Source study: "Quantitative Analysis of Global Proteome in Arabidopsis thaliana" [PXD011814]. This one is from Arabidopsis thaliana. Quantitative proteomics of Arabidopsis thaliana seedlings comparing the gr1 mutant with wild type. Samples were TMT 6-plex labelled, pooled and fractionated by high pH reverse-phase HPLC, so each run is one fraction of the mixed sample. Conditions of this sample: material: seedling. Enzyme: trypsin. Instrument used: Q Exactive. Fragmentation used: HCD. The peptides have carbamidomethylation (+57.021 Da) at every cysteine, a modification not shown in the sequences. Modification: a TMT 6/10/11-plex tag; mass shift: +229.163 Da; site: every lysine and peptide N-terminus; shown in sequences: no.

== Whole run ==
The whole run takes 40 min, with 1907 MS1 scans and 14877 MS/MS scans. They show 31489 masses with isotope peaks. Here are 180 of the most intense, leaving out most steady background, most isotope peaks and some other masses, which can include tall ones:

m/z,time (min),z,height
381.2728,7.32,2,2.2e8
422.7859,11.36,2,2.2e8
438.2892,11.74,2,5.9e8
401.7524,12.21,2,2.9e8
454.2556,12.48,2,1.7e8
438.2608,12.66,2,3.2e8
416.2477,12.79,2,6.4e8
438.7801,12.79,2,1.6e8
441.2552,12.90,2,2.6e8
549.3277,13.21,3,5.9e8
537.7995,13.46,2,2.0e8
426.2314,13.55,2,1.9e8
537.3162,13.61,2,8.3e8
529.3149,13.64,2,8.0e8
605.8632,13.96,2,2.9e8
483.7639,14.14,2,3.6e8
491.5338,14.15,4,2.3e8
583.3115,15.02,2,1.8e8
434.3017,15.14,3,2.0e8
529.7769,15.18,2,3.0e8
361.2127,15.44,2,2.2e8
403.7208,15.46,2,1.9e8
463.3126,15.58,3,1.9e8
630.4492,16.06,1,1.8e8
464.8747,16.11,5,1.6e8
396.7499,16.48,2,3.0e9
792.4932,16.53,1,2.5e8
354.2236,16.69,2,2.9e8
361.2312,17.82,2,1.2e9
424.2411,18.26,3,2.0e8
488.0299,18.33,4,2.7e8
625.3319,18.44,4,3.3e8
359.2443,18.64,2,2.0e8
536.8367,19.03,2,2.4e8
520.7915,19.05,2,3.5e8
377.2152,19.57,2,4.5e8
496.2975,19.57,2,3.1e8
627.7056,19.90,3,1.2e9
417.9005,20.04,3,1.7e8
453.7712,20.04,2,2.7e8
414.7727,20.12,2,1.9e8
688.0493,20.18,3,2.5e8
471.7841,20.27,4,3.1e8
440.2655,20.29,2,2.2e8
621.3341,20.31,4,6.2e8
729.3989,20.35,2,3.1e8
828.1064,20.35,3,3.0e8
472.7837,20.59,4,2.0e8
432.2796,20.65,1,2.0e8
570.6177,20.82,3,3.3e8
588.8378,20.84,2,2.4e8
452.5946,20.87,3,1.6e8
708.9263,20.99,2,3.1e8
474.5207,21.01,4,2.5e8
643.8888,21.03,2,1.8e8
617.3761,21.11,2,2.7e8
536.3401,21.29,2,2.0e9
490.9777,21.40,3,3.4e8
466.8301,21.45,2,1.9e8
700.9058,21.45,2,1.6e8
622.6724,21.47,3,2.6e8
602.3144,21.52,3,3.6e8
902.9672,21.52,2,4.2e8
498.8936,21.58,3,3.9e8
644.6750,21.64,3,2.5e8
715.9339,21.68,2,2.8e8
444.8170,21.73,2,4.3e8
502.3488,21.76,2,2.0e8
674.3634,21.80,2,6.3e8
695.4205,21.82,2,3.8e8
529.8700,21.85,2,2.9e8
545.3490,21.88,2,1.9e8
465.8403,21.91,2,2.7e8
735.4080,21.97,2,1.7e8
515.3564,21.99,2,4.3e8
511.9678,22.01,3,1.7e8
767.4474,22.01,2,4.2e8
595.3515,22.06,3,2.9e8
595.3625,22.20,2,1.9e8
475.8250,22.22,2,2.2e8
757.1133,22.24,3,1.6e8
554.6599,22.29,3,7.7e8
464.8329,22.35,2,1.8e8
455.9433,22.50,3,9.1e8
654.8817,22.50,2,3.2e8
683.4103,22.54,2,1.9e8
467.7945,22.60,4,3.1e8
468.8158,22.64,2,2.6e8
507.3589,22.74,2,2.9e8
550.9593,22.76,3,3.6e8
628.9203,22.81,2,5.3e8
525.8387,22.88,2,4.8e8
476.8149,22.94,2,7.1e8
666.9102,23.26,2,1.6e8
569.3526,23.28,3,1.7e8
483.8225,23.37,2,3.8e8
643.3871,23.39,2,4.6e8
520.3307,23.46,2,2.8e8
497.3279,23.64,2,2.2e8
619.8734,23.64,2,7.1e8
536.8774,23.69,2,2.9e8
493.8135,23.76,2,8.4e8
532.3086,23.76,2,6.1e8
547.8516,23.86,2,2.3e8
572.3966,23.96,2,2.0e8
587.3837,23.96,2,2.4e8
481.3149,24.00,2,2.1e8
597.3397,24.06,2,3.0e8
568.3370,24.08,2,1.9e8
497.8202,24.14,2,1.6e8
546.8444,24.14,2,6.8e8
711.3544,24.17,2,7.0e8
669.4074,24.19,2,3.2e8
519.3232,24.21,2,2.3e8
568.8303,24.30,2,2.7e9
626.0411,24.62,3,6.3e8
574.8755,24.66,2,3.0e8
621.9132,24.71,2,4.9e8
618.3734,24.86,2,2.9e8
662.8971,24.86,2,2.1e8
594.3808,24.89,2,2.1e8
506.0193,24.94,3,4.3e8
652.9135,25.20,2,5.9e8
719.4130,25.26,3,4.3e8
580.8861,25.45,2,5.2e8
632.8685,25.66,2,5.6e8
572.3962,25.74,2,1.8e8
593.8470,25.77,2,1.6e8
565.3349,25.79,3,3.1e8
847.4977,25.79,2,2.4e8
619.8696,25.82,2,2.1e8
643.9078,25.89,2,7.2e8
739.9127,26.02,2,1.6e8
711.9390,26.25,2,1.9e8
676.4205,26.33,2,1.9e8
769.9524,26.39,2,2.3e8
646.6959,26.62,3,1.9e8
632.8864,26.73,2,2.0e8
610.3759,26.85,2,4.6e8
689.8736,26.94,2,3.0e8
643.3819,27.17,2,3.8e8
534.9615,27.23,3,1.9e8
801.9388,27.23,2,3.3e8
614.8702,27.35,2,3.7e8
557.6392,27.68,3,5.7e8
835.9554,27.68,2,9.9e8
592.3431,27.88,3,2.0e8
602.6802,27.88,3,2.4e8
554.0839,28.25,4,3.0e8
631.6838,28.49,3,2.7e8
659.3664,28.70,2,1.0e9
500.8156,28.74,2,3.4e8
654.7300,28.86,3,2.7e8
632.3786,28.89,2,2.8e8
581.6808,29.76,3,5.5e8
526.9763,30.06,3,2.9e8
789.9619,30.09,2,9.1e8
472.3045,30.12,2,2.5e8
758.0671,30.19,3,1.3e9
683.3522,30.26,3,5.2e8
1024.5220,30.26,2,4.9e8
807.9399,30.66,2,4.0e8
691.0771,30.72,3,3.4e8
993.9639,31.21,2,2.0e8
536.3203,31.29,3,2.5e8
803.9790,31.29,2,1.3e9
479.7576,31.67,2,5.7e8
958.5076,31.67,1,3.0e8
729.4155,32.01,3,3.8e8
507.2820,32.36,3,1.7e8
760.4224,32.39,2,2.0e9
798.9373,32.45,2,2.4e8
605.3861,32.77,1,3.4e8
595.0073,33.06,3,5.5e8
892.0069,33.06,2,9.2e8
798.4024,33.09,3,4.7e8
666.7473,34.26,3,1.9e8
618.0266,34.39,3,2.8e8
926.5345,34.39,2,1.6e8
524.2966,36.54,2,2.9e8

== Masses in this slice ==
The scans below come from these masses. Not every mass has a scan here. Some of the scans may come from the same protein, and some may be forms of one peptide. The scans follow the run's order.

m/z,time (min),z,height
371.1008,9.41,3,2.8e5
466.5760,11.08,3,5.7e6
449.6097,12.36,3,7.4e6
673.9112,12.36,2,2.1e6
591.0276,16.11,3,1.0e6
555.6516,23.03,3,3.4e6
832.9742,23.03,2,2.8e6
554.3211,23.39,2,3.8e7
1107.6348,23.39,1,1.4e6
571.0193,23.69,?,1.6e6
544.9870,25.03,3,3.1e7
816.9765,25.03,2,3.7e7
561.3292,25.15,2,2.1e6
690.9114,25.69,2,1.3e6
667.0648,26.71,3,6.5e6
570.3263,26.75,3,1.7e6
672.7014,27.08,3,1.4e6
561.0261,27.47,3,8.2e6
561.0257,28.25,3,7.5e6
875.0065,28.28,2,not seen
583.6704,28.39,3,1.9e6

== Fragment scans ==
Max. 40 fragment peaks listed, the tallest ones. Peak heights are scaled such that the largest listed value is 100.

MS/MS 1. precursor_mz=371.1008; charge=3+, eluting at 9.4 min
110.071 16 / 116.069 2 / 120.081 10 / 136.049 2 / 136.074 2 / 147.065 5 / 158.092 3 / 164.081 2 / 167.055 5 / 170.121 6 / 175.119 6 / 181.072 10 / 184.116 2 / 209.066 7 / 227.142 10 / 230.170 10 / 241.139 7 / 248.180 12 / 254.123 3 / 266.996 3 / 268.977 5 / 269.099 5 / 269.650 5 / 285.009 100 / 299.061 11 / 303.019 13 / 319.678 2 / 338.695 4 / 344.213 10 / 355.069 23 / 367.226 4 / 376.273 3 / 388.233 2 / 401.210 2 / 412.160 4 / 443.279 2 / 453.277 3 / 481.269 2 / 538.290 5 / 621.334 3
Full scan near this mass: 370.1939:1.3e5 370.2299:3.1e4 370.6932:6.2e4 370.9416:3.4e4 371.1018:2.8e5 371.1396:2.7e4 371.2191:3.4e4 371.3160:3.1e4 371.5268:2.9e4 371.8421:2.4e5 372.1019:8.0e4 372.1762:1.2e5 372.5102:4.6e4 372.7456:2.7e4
Best hit: no reliable match

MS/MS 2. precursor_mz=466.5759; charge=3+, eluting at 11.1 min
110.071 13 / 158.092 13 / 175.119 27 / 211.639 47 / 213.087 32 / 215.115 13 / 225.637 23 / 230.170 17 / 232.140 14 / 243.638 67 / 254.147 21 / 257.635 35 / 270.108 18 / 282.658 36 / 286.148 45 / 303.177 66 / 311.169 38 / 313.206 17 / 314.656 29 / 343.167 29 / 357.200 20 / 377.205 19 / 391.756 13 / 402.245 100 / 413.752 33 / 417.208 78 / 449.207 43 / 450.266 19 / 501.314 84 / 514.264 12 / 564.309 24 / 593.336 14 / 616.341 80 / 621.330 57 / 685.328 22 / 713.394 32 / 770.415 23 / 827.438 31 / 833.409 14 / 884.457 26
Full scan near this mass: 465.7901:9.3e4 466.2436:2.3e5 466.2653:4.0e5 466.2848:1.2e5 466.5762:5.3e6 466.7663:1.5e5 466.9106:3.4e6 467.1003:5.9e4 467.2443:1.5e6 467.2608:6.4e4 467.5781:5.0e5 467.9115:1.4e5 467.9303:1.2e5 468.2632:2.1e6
Best hit: M[+15.9949]HGGGPDVVAGR (99%)
Source protein: Formate--tetrahydrofolate ligase (THFS, Q9SPK5)
Fragment assignments:
m/z 175.119: y1
m/z 232.140: y2
m/z 303.177: y3
m/z 402.245: y4
m/z 501.314: y5
m/z 616.341: y6
m/z 713.394: y7
m/z 357.200: y7++
m/z 770.415: y8
m/z 827.438: y9
m/z 884.457: y10
m/z 377.205: b1
m/z 514.264: b2
m/z 257.635: b2++
m/z 286.148: b3++
m/z 314.656: b4++
m/z 685.328: b5
m/z 343.167: b5++
m/z 449.207: b7++
m/z 158.092: y1-NH3
m/z 215.115: y2-NH3
m/z 450.266: b2-CH4SO
m/z 564.309: b4-CH4SO
m/z 621.330: b5-CH4SO
m/z 833.409: b7-CH4SO
m/z 213.087: int PD
m/z 270.108: int GPD
m/z 110.071: immonium H
m/z 230.170: whole tag

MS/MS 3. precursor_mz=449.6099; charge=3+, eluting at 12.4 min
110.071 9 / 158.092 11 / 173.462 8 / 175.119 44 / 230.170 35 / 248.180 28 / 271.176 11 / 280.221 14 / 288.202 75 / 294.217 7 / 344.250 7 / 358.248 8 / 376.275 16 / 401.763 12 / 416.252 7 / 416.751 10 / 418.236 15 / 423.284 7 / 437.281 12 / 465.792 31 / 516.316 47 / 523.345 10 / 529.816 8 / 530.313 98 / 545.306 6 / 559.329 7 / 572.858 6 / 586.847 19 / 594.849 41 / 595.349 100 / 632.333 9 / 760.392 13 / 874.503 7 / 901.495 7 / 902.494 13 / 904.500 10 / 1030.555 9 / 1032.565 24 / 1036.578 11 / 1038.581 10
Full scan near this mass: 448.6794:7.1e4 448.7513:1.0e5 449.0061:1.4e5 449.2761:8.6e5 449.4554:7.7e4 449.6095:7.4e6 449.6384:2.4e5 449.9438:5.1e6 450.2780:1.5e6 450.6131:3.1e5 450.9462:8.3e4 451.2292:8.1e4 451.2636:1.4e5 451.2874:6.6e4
Best hit: KQSAGELR (99%)
Source protein: NEDD8-conjugating enzyme Ubc12 (RCE1, Q9SDY5) (or a close relative)
Fragment assignments:
m/z 175.119: y1
m/z 288.202: y2
m/z 545.306: y5
m/z 632.333: y6
m/z 760.392: y7
m/z 294.217: b1++
m/z 358.248: b2++
m/z 401.763: b3++
m/z 437.281: b4++
m/z 465.792: b5++
m/z 530.313: b6++
m/z 586.847: b7++
m/z 158.092: y1-NH3
m/z 271.176: y2-NH3
m/z 230.170: whole tag

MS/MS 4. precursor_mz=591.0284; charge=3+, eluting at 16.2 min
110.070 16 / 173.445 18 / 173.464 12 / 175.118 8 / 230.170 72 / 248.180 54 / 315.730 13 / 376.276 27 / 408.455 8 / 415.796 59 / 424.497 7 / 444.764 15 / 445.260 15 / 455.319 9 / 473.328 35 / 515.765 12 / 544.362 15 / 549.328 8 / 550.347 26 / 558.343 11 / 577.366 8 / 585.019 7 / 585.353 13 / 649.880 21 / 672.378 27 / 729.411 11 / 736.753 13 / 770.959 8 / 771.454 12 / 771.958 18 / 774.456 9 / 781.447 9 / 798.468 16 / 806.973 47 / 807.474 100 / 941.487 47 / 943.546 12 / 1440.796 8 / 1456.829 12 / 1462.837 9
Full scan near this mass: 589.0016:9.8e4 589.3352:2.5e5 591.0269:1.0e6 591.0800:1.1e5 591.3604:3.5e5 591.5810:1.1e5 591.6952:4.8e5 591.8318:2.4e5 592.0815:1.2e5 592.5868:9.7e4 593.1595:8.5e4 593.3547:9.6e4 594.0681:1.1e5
Best hit: GGTINPGDKPK (99%)
Source protein: Protein RRC1 (RRC1, Q9C5J3)
Fragment assignments:
m/z 376.276: y1
m/z 473.328: y2
m/z 415.796: y3++
m/z 550.347: y6++
m/z 445.260: b3
m/z 558.343: b4
m/z 941.487: b8
m/z 649.880: b9++
m/z 455.319: y2-H2O
m/z 585.019: p-H2O+++
m/z 585.353: p-NH3+++
m/z 230.170: whole tag

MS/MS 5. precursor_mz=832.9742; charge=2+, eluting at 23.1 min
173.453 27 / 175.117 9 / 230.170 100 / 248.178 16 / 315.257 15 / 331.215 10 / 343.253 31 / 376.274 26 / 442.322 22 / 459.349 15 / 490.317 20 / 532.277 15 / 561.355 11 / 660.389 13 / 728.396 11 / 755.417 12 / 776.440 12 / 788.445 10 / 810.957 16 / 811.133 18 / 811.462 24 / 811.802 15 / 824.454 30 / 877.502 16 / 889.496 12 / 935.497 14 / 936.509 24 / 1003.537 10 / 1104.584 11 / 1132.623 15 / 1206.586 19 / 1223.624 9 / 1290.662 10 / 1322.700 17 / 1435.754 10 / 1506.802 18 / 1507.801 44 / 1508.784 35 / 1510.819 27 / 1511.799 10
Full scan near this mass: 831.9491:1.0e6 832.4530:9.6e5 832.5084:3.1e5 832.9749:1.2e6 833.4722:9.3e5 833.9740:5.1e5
Best hit: LVW[+31.9898]QTNTANK (90%)
Source protein: EP1-like glycoprotein 3 (At1g78850, Q9ZVA4)
Fragment assignments:
m/z 376.274: y1
m/z 490.317: y2
m/z 561.355: y3
m/z 776.440: y5
m/z 1223.624: y8
m/z 1322.700: y9
m/z 343.253: b1
m/z 442.322: b2
m/z 660.389: b3
m/z 788.445: b4
m/z 889.496: b5
m/z 1003.537: b6
m/z 1104.584: b7
m/z 1206.586: y8-NH3
m/z 315.257: a1
m/z 824.454: p-NH3++
m/z 230.170: whole tag

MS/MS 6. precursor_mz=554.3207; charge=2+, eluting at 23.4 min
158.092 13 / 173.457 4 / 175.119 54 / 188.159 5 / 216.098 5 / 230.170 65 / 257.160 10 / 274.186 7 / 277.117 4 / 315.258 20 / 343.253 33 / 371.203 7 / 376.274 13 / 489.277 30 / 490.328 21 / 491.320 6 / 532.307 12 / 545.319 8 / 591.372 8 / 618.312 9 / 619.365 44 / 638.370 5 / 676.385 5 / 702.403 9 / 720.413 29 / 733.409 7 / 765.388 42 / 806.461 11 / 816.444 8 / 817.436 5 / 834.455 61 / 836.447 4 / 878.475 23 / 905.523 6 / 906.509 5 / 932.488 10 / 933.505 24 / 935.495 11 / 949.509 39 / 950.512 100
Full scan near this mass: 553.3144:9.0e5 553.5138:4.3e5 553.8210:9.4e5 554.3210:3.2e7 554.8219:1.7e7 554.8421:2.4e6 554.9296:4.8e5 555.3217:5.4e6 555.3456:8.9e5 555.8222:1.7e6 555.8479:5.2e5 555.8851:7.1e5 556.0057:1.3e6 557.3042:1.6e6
Best hit: LFETNVR (99%)
Source protein: NEDD8-conjugating enzyme Ubc12 (RCE1, Q9SDY5)
Fragment assignments:
m/z 175.119: y1
m/z 274.186: y2
m/z 489.277: y4
m/z 765.388: y6
m/z 343.253: b1
m/z 619.365: b3
m/z 720.413: b4
m/z 834.455: b5
m/z 158.092: y1-NH3
m/z 257.160: y2-NH3
m/z 371.203: y3-NH3
m/z 702.403: b4-H2O
m/z 816.444: b5-H2O
m/z 315.258: a1
m/z 591.372: a3
m/z 806.461: a5
m/z 545.319: p-H2O++
m/z 216.098: int TN
m/z 277.117: int FE
m/z 230.170: whole tag

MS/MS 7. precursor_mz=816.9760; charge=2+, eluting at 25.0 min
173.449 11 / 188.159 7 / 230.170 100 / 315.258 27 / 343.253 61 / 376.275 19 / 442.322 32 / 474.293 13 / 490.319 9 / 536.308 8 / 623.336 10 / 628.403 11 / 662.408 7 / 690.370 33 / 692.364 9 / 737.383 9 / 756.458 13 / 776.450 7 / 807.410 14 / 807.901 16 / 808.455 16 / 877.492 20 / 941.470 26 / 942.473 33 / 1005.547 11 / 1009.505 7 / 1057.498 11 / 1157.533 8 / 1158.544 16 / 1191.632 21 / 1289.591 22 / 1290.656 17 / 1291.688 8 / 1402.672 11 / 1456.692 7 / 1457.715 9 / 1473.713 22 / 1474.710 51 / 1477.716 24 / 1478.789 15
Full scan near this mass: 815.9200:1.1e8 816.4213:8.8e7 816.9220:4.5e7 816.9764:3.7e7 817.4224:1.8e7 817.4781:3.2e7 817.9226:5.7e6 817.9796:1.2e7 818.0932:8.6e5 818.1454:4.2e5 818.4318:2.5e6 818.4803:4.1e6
Relative to scan 5, this peptide measures about 32.00 Da lighter. Shared peaks include that scan's b1, b2, y1, y2 and y5. Moved by the same mass: that scan's b3 to 628.403, b4 to 756.458, y8 to 1191.632.
Best hit: LVWQTNTANK (99%)
Source protein: EP1-like glycoprotein 3 (At1g78850, Q9ZVA4)
Fragment assignments:
m/z 376.275: y1
m/z 490.319: y2
m/z 662.408: y4
m/z 776.450: y5
m/z 877.492: y6
m/z 1005.547: y7
m/z 1191.632: y8
m/z 343.253: b1
m/z 442.322: b2
m/z 628.403: b3
m/z 756.458: b4
m/z 315.258: a1
m/z 808.455: p-NH3++
m/z 230.170: whole tag
Likely interfering peptide: LMTDGFNSCK, 2+, precursor 815.92. Ions: b2 474.293, y2 536.308, y3 623.336, b4 690.370, y4 737.383, y6 941.470

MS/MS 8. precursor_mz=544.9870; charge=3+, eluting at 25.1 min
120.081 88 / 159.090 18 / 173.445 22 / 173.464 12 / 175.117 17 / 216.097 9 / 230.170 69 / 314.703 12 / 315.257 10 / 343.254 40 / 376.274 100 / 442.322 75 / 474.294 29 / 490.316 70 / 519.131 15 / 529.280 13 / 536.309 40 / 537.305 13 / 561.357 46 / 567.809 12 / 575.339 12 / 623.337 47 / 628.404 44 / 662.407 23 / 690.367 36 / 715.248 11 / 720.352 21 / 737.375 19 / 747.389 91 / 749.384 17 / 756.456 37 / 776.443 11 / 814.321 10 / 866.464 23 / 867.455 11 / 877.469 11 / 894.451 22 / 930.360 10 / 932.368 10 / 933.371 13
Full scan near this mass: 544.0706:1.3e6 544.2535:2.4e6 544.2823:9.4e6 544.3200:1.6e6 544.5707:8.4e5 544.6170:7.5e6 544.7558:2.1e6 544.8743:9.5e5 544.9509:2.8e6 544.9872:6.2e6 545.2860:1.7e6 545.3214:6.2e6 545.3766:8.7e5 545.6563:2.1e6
The same neutral mass as scan 7, in a different charge state and at about the same time. Shared peaks include scan 7's b1, b2, b3, b4, y1, y2, y4 and y5.
Best hit: LVWQTNTANK (99%)
Source protein: EP1-like glycoprotein 3 (At1g78850, Q9ZVA4)
Fragment assignments:
m/z 376.274: y1
m/z 490.316: y2
m/z 561.357: y3
m/z 662.407: y4
m/z 776.443: y5
m/z 343.254: b1
m/z 442.322: b2
m/z 628.404: b3
m/z 756.456: b4
m/z 315.257: a1
m/z 159.090: immonium W
m/z 230.170: whole tag
Likely interfering peptide: LMTDGFNSCK, 3+, precursor 544.28. Ions: b2 474.294, y2 536.309, b3 575.339, y3 623.337, b4 690.367, y4 737.375, b5 747.389, b6 894.451

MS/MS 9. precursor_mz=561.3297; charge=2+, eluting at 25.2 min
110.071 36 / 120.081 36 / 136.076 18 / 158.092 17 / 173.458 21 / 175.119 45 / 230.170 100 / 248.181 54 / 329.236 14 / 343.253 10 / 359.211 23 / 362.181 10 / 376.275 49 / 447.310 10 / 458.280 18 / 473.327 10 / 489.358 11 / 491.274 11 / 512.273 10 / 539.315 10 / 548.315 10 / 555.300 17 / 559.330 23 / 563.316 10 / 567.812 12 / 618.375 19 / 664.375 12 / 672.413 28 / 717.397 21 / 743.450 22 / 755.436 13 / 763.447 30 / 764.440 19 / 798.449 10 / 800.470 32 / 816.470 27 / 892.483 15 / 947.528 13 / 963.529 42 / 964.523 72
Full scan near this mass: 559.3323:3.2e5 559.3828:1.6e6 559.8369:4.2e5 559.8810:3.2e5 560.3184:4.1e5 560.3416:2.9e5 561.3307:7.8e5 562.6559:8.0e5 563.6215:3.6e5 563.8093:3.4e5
Best hit: EVTLAGFR (99%)
Source protein: DEAD-box ATP-dependent RNA helicase 7 (RH7, Q39189)
Fragment assignments:
m/z 175.119: y1
m/z 664.375: y6
m/z 763.447: y7
m/z 359.211: b1
m/z 458.280: b2
m/z 559.330: b3
m/z 672.413: b4
m/z 743.450: b5
m/z 800.470: b6
m/z 947.528: b7
m/z 158.092: y1-NH3
m/z 362.181: y3-NH3
m/z 120.081: immonium F
m/z 230.170: whole tag

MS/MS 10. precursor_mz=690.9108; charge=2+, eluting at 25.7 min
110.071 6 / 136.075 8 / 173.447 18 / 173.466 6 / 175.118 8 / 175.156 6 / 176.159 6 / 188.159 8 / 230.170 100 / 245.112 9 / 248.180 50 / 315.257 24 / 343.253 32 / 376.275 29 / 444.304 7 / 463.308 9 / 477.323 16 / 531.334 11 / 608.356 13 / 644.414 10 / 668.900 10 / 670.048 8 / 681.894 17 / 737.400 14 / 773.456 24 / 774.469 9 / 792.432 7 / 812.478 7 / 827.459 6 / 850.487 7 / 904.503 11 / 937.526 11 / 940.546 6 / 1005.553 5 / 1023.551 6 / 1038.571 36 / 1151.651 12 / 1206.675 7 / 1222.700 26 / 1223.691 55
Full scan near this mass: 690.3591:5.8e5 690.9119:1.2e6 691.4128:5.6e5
Best hit: ITSLEMTK (99%)
Source protein: Lon protease homolog 2, peroxisomal (LON2, O64948)
Fragment assignments:
m/z 376.275: y1
m/z 477.323: y2
m/z 608.356: y3
m/z 737.400: y4
m/z 850.487: y5
m/z 937.526: y6
m/z 1038.571: y7
m/z 343.253: b1
m/z 444.304: b2
m/z 531.334: b3
m/z 644.414: b4
m/z 773.456: b5
m/z 904.503: b6
m/z 1005.553: b7
m/z 315.257: a1
m/z 681.894: p-H2O++
m/z 230.170: whole tag

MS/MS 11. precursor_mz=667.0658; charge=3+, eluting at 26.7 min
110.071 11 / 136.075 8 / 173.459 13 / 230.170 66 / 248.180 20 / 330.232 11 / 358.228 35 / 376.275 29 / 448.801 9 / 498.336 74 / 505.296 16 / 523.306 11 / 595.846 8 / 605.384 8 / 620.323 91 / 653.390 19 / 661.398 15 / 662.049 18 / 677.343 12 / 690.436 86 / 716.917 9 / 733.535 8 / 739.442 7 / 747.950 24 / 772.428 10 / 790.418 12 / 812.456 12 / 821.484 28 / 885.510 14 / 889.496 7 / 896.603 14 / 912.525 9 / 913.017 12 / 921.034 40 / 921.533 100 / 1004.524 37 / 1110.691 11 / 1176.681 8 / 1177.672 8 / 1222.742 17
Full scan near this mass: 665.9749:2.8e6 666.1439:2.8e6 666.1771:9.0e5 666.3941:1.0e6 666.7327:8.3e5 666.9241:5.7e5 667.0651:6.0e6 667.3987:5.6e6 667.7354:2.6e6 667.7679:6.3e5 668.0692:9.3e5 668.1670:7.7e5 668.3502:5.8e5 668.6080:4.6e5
Best hit: QFN[+0.9840]GLVDVYKK (99%)
Source protein: ADP,ATP carrier protein 2, mitochondrial (AAC2, P40941)
Fragment assignments:
m/z 376.275: y1
m/z 733.535: y2
m/z 896.603: y3
m/z 448.801: y3++
m/z 498.336: y4++
m/z 1110.691: y5
m/z 605.384: y6++
m/z 690.436: y8++
m/z 747.950: y9++
m/z 821.484: y10++
m/z 358.228: b1
m/z 505.296: b2
m/z 620.323: b3
m/z 677.343: b4
m/z 889.496: b6
m/z 1004.524: b7
m/z 812.456: b10++
m/z 739.442: y9-NH3++
m/z 330.232: a1
m/z 136.075: immonium Y
m/z 230.170: whole tag

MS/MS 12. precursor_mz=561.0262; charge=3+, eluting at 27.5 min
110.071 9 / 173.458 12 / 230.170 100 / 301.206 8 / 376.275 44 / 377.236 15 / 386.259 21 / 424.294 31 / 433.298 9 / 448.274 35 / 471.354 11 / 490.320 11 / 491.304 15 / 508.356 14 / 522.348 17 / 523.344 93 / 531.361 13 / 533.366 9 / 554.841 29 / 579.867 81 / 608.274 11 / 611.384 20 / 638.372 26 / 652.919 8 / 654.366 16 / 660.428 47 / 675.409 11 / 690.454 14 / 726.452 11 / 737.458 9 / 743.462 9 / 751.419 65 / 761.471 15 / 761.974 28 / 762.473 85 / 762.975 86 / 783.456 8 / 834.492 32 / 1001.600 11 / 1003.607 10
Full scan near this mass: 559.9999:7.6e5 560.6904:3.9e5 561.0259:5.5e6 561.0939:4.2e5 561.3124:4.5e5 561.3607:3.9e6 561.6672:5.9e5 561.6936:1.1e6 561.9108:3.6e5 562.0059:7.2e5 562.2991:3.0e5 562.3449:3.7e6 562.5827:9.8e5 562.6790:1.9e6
Best hit: FLKPVN[+0.9840]FK (99%)
Source protein: Ferredoxin-dependent glutamate synthase 1, chloroplastic/mitochondrial (GLU1, Q9ZNZ7)
Fragment assignments:
m/z 376.275: y1
m/z 523.344: y2
m/z 638.372: y3
m/z 834.492: y5
m/z 652.919: y7++
m/z 377.236: b1
m/z 490.320: b2
m/z 424.294: b3++
m/z 522.348: b5++
m/z 579.867: b6++
m/z 230.170: whole tag

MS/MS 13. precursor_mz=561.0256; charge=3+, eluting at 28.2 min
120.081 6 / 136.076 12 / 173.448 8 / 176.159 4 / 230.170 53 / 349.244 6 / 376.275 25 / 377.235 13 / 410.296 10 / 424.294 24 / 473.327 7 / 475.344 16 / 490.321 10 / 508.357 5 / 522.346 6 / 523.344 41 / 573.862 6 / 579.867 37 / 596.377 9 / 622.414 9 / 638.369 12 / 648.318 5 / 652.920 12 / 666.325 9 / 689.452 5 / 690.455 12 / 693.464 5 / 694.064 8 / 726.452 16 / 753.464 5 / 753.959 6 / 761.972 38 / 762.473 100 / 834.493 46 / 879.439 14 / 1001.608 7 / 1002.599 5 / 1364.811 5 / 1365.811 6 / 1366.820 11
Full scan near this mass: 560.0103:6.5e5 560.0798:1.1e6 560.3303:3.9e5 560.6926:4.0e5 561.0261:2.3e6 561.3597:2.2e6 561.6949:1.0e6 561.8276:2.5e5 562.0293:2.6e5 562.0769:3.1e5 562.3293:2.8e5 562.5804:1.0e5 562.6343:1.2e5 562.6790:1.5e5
The same precursor as scan 12. Shared peaks include scan 12's b2, b3++, b6++, y1, y2, y3, y5 and y7++.
Best hit: FLKPVN[+0.9840]FK (99%)
Source protein: Ferredoxin-dependent glutamate synthase 1, chloroplastic/mitochondrial (GLU1, Q9ZNZ7)
Fragment assignments:
m/z 376.275: y1
m/z 523.344: y2
m/z 638.369: y3
m/z 834.493: y5
m/z 596.377: y6++
m/z 652.920: y7++
m/z 377.235: b1
m/z 490.321: b2
m/z 424.294: b3++
m/z 579.867: b6++
m/z 349.244: a1
m/z 120.081: immonium F
m/z 230.170: whole tag

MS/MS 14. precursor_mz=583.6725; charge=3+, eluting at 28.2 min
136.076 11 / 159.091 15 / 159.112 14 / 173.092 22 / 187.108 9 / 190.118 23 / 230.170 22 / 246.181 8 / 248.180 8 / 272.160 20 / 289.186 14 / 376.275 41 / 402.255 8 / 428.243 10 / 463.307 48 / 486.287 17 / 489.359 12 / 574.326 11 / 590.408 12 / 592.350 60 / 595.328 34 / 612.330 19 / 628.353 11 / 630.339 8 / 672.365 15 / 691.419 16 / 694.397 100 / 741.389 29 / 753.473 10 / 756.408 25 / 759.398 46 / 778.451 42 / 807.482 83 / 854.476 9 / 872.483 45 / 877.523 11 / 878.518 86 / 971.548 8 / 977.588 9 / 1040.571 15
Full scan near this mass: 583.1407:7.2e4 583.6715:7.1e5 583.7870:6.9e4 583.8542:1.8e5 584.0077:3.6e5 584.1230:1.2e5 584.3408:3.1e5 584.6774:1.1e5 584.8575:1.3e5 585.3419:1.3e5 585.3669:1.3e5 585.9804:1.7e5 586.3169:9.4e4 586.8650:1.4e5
Best hit: QQWSLVSVESK (90%)
Source protein: Probable transcription factor At1g61730 (At1g61730, Q9SYA9)
Fragment assignments:
m/z 376.275: y1
m/z 463.307: y2
m/z 592.350: y3
m/z 691.419: y4
m/z 778.451: y5
m/z 877.523: y6
m/z 486.287: b2
m/z 672.365: b3
m/z 759.398: b4
m/z 872.483: b5
m/z 971.548: b6
m/z 741.389: b4-H2O
m/z 854.476: b5-H2O
m/z 1040.571: b7-H2O
m/z 159.112: int VS-CO
m/z 187.108: int VS
m/z 159.091: immonium W
m/z 230.170: whole tag
Likely interfering peptide: ATPEQVAAYTLK, 3+, precursor 584.01. Ions: b2 402.255, y2 489.359, y3 590.408, b4 628.353, y4 753.473, b5 756.408

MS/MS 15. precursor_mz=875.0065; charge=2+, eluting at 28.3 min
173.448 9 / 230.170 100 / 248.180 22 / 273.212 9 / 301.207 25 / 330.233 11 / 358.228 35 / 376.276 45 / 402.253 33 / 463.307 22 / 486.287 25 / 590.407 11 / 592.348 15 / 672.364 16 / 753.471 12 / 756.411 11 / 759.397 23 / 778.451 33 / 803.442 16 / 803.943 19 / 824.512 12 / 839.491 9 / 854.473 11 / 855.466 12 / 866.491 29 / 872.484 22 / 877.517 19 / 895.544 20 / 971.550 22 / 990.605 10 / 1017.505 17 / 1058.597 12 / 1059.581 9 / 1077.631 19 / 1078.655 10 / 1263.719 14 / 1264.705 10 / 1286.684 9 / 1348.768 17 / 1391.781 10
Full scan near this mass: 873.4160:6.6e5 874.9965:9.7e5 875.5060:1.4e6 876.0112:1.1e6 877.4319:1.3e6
Same neutral mass as scan 14, at another charge and at about the same time. Shared peaks include scan 14's b4, b5, b6, y1, y2, y3, y5 and y6.
Best hit: QQWSLVSVESK (90%)
Source protein: Probable transcription factor At1g61730 (At1g61730, Q9SYA9)
Fragment assignments:
m/z 376.276: y1
m/z 463.307: y2
m/z 592.348: y3
m/z 778.451: y5
m/z 877.517: y6
m/z 990.605: y7
m/z 1077.631: y8
m/z 1263.719: y9
m/z 1391.781: y10
m/z 358.228: b1
m/z 486.287: b2
m/z 672.364: b3
m/z 759.397: b4
m/z 872.484: b5
m/z 971.550: b6
m/z 1058.597: b7
m/z 1286.684: b9
m/z 854.473: b5-H2O
m/z 855.466: b5-NH3
m/z 330.233: a1
m/z 866.491: p-NH3++
m/z 230.170: whole tag

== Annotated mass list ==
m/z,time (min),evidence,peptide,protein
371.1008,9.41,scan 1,unknown,-
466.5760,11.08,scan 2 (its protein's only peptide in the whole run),M[+15.9949]HGGGPDVVAGR,THFS (rests on one peptide)
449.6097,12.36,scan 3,KQSAGELR,RCE1 (or a close relative)
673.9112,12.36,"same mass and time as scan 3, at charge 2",KQSAGELR,RCE1 (or a close relative)
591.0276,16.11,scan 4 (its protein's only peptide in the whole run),GGTINPGDKPK,RRC1 (rests on one peptide)
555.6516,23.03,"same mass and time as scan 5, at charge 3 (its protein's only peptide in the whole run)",LVW[+31.9898]QTNTANK,At1g78850 (rests on one peptide)
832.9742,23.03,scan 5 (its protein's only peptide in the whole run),LVW[+31.9898]QTNTANK,At1g78850 (rests on one peptide)
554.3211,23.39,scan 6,LFETNVR,RCE1
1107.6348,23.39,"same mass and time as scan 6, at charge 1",LFETNVR,RCE1
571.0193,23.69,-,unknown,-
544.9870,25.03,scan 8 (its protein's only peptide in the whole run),LVWQTNTANK,At1g78850 (rests on one peptide)
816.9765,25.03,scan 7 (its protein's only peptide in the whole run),LVWQTNTANK,At1g78850 (rests on one peptide)
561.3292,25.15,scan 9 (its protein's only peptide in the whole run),EVTLAGFR,RH7 (rests on one peptide)
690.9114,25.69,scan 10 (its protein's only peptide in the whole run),ITSLEMTK,LON2 (rests on one peptide)
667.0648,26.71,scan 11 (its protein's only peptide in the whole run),QFN[+0.9840]GLVDVYKK,AAC2 (rests on one peptide)
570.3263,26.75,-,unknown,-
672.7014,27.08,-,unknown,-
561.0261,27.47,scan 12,FLKPVN[+0.9840]FK,GLU1
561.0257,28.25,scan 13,FLKPVN[+0.9840]FK,GLU1
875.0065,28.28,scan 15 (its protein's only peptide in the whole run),QQWSLVSVESK,At1g61730 (rests on one peptide)
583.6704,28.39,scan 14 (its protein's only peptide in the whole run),QQWSLVSVESK,At1g61730 (rests on one peptide)

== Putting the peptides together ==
- Scans 3 and 6: 2 peptides of NEDD8-conjugating enzyme Ubc12 (RCE1, Q9SDY5). These scans cover residues 27-34 and 161-167 of its 184 residues. 1 of the peptides could also come from a close relative.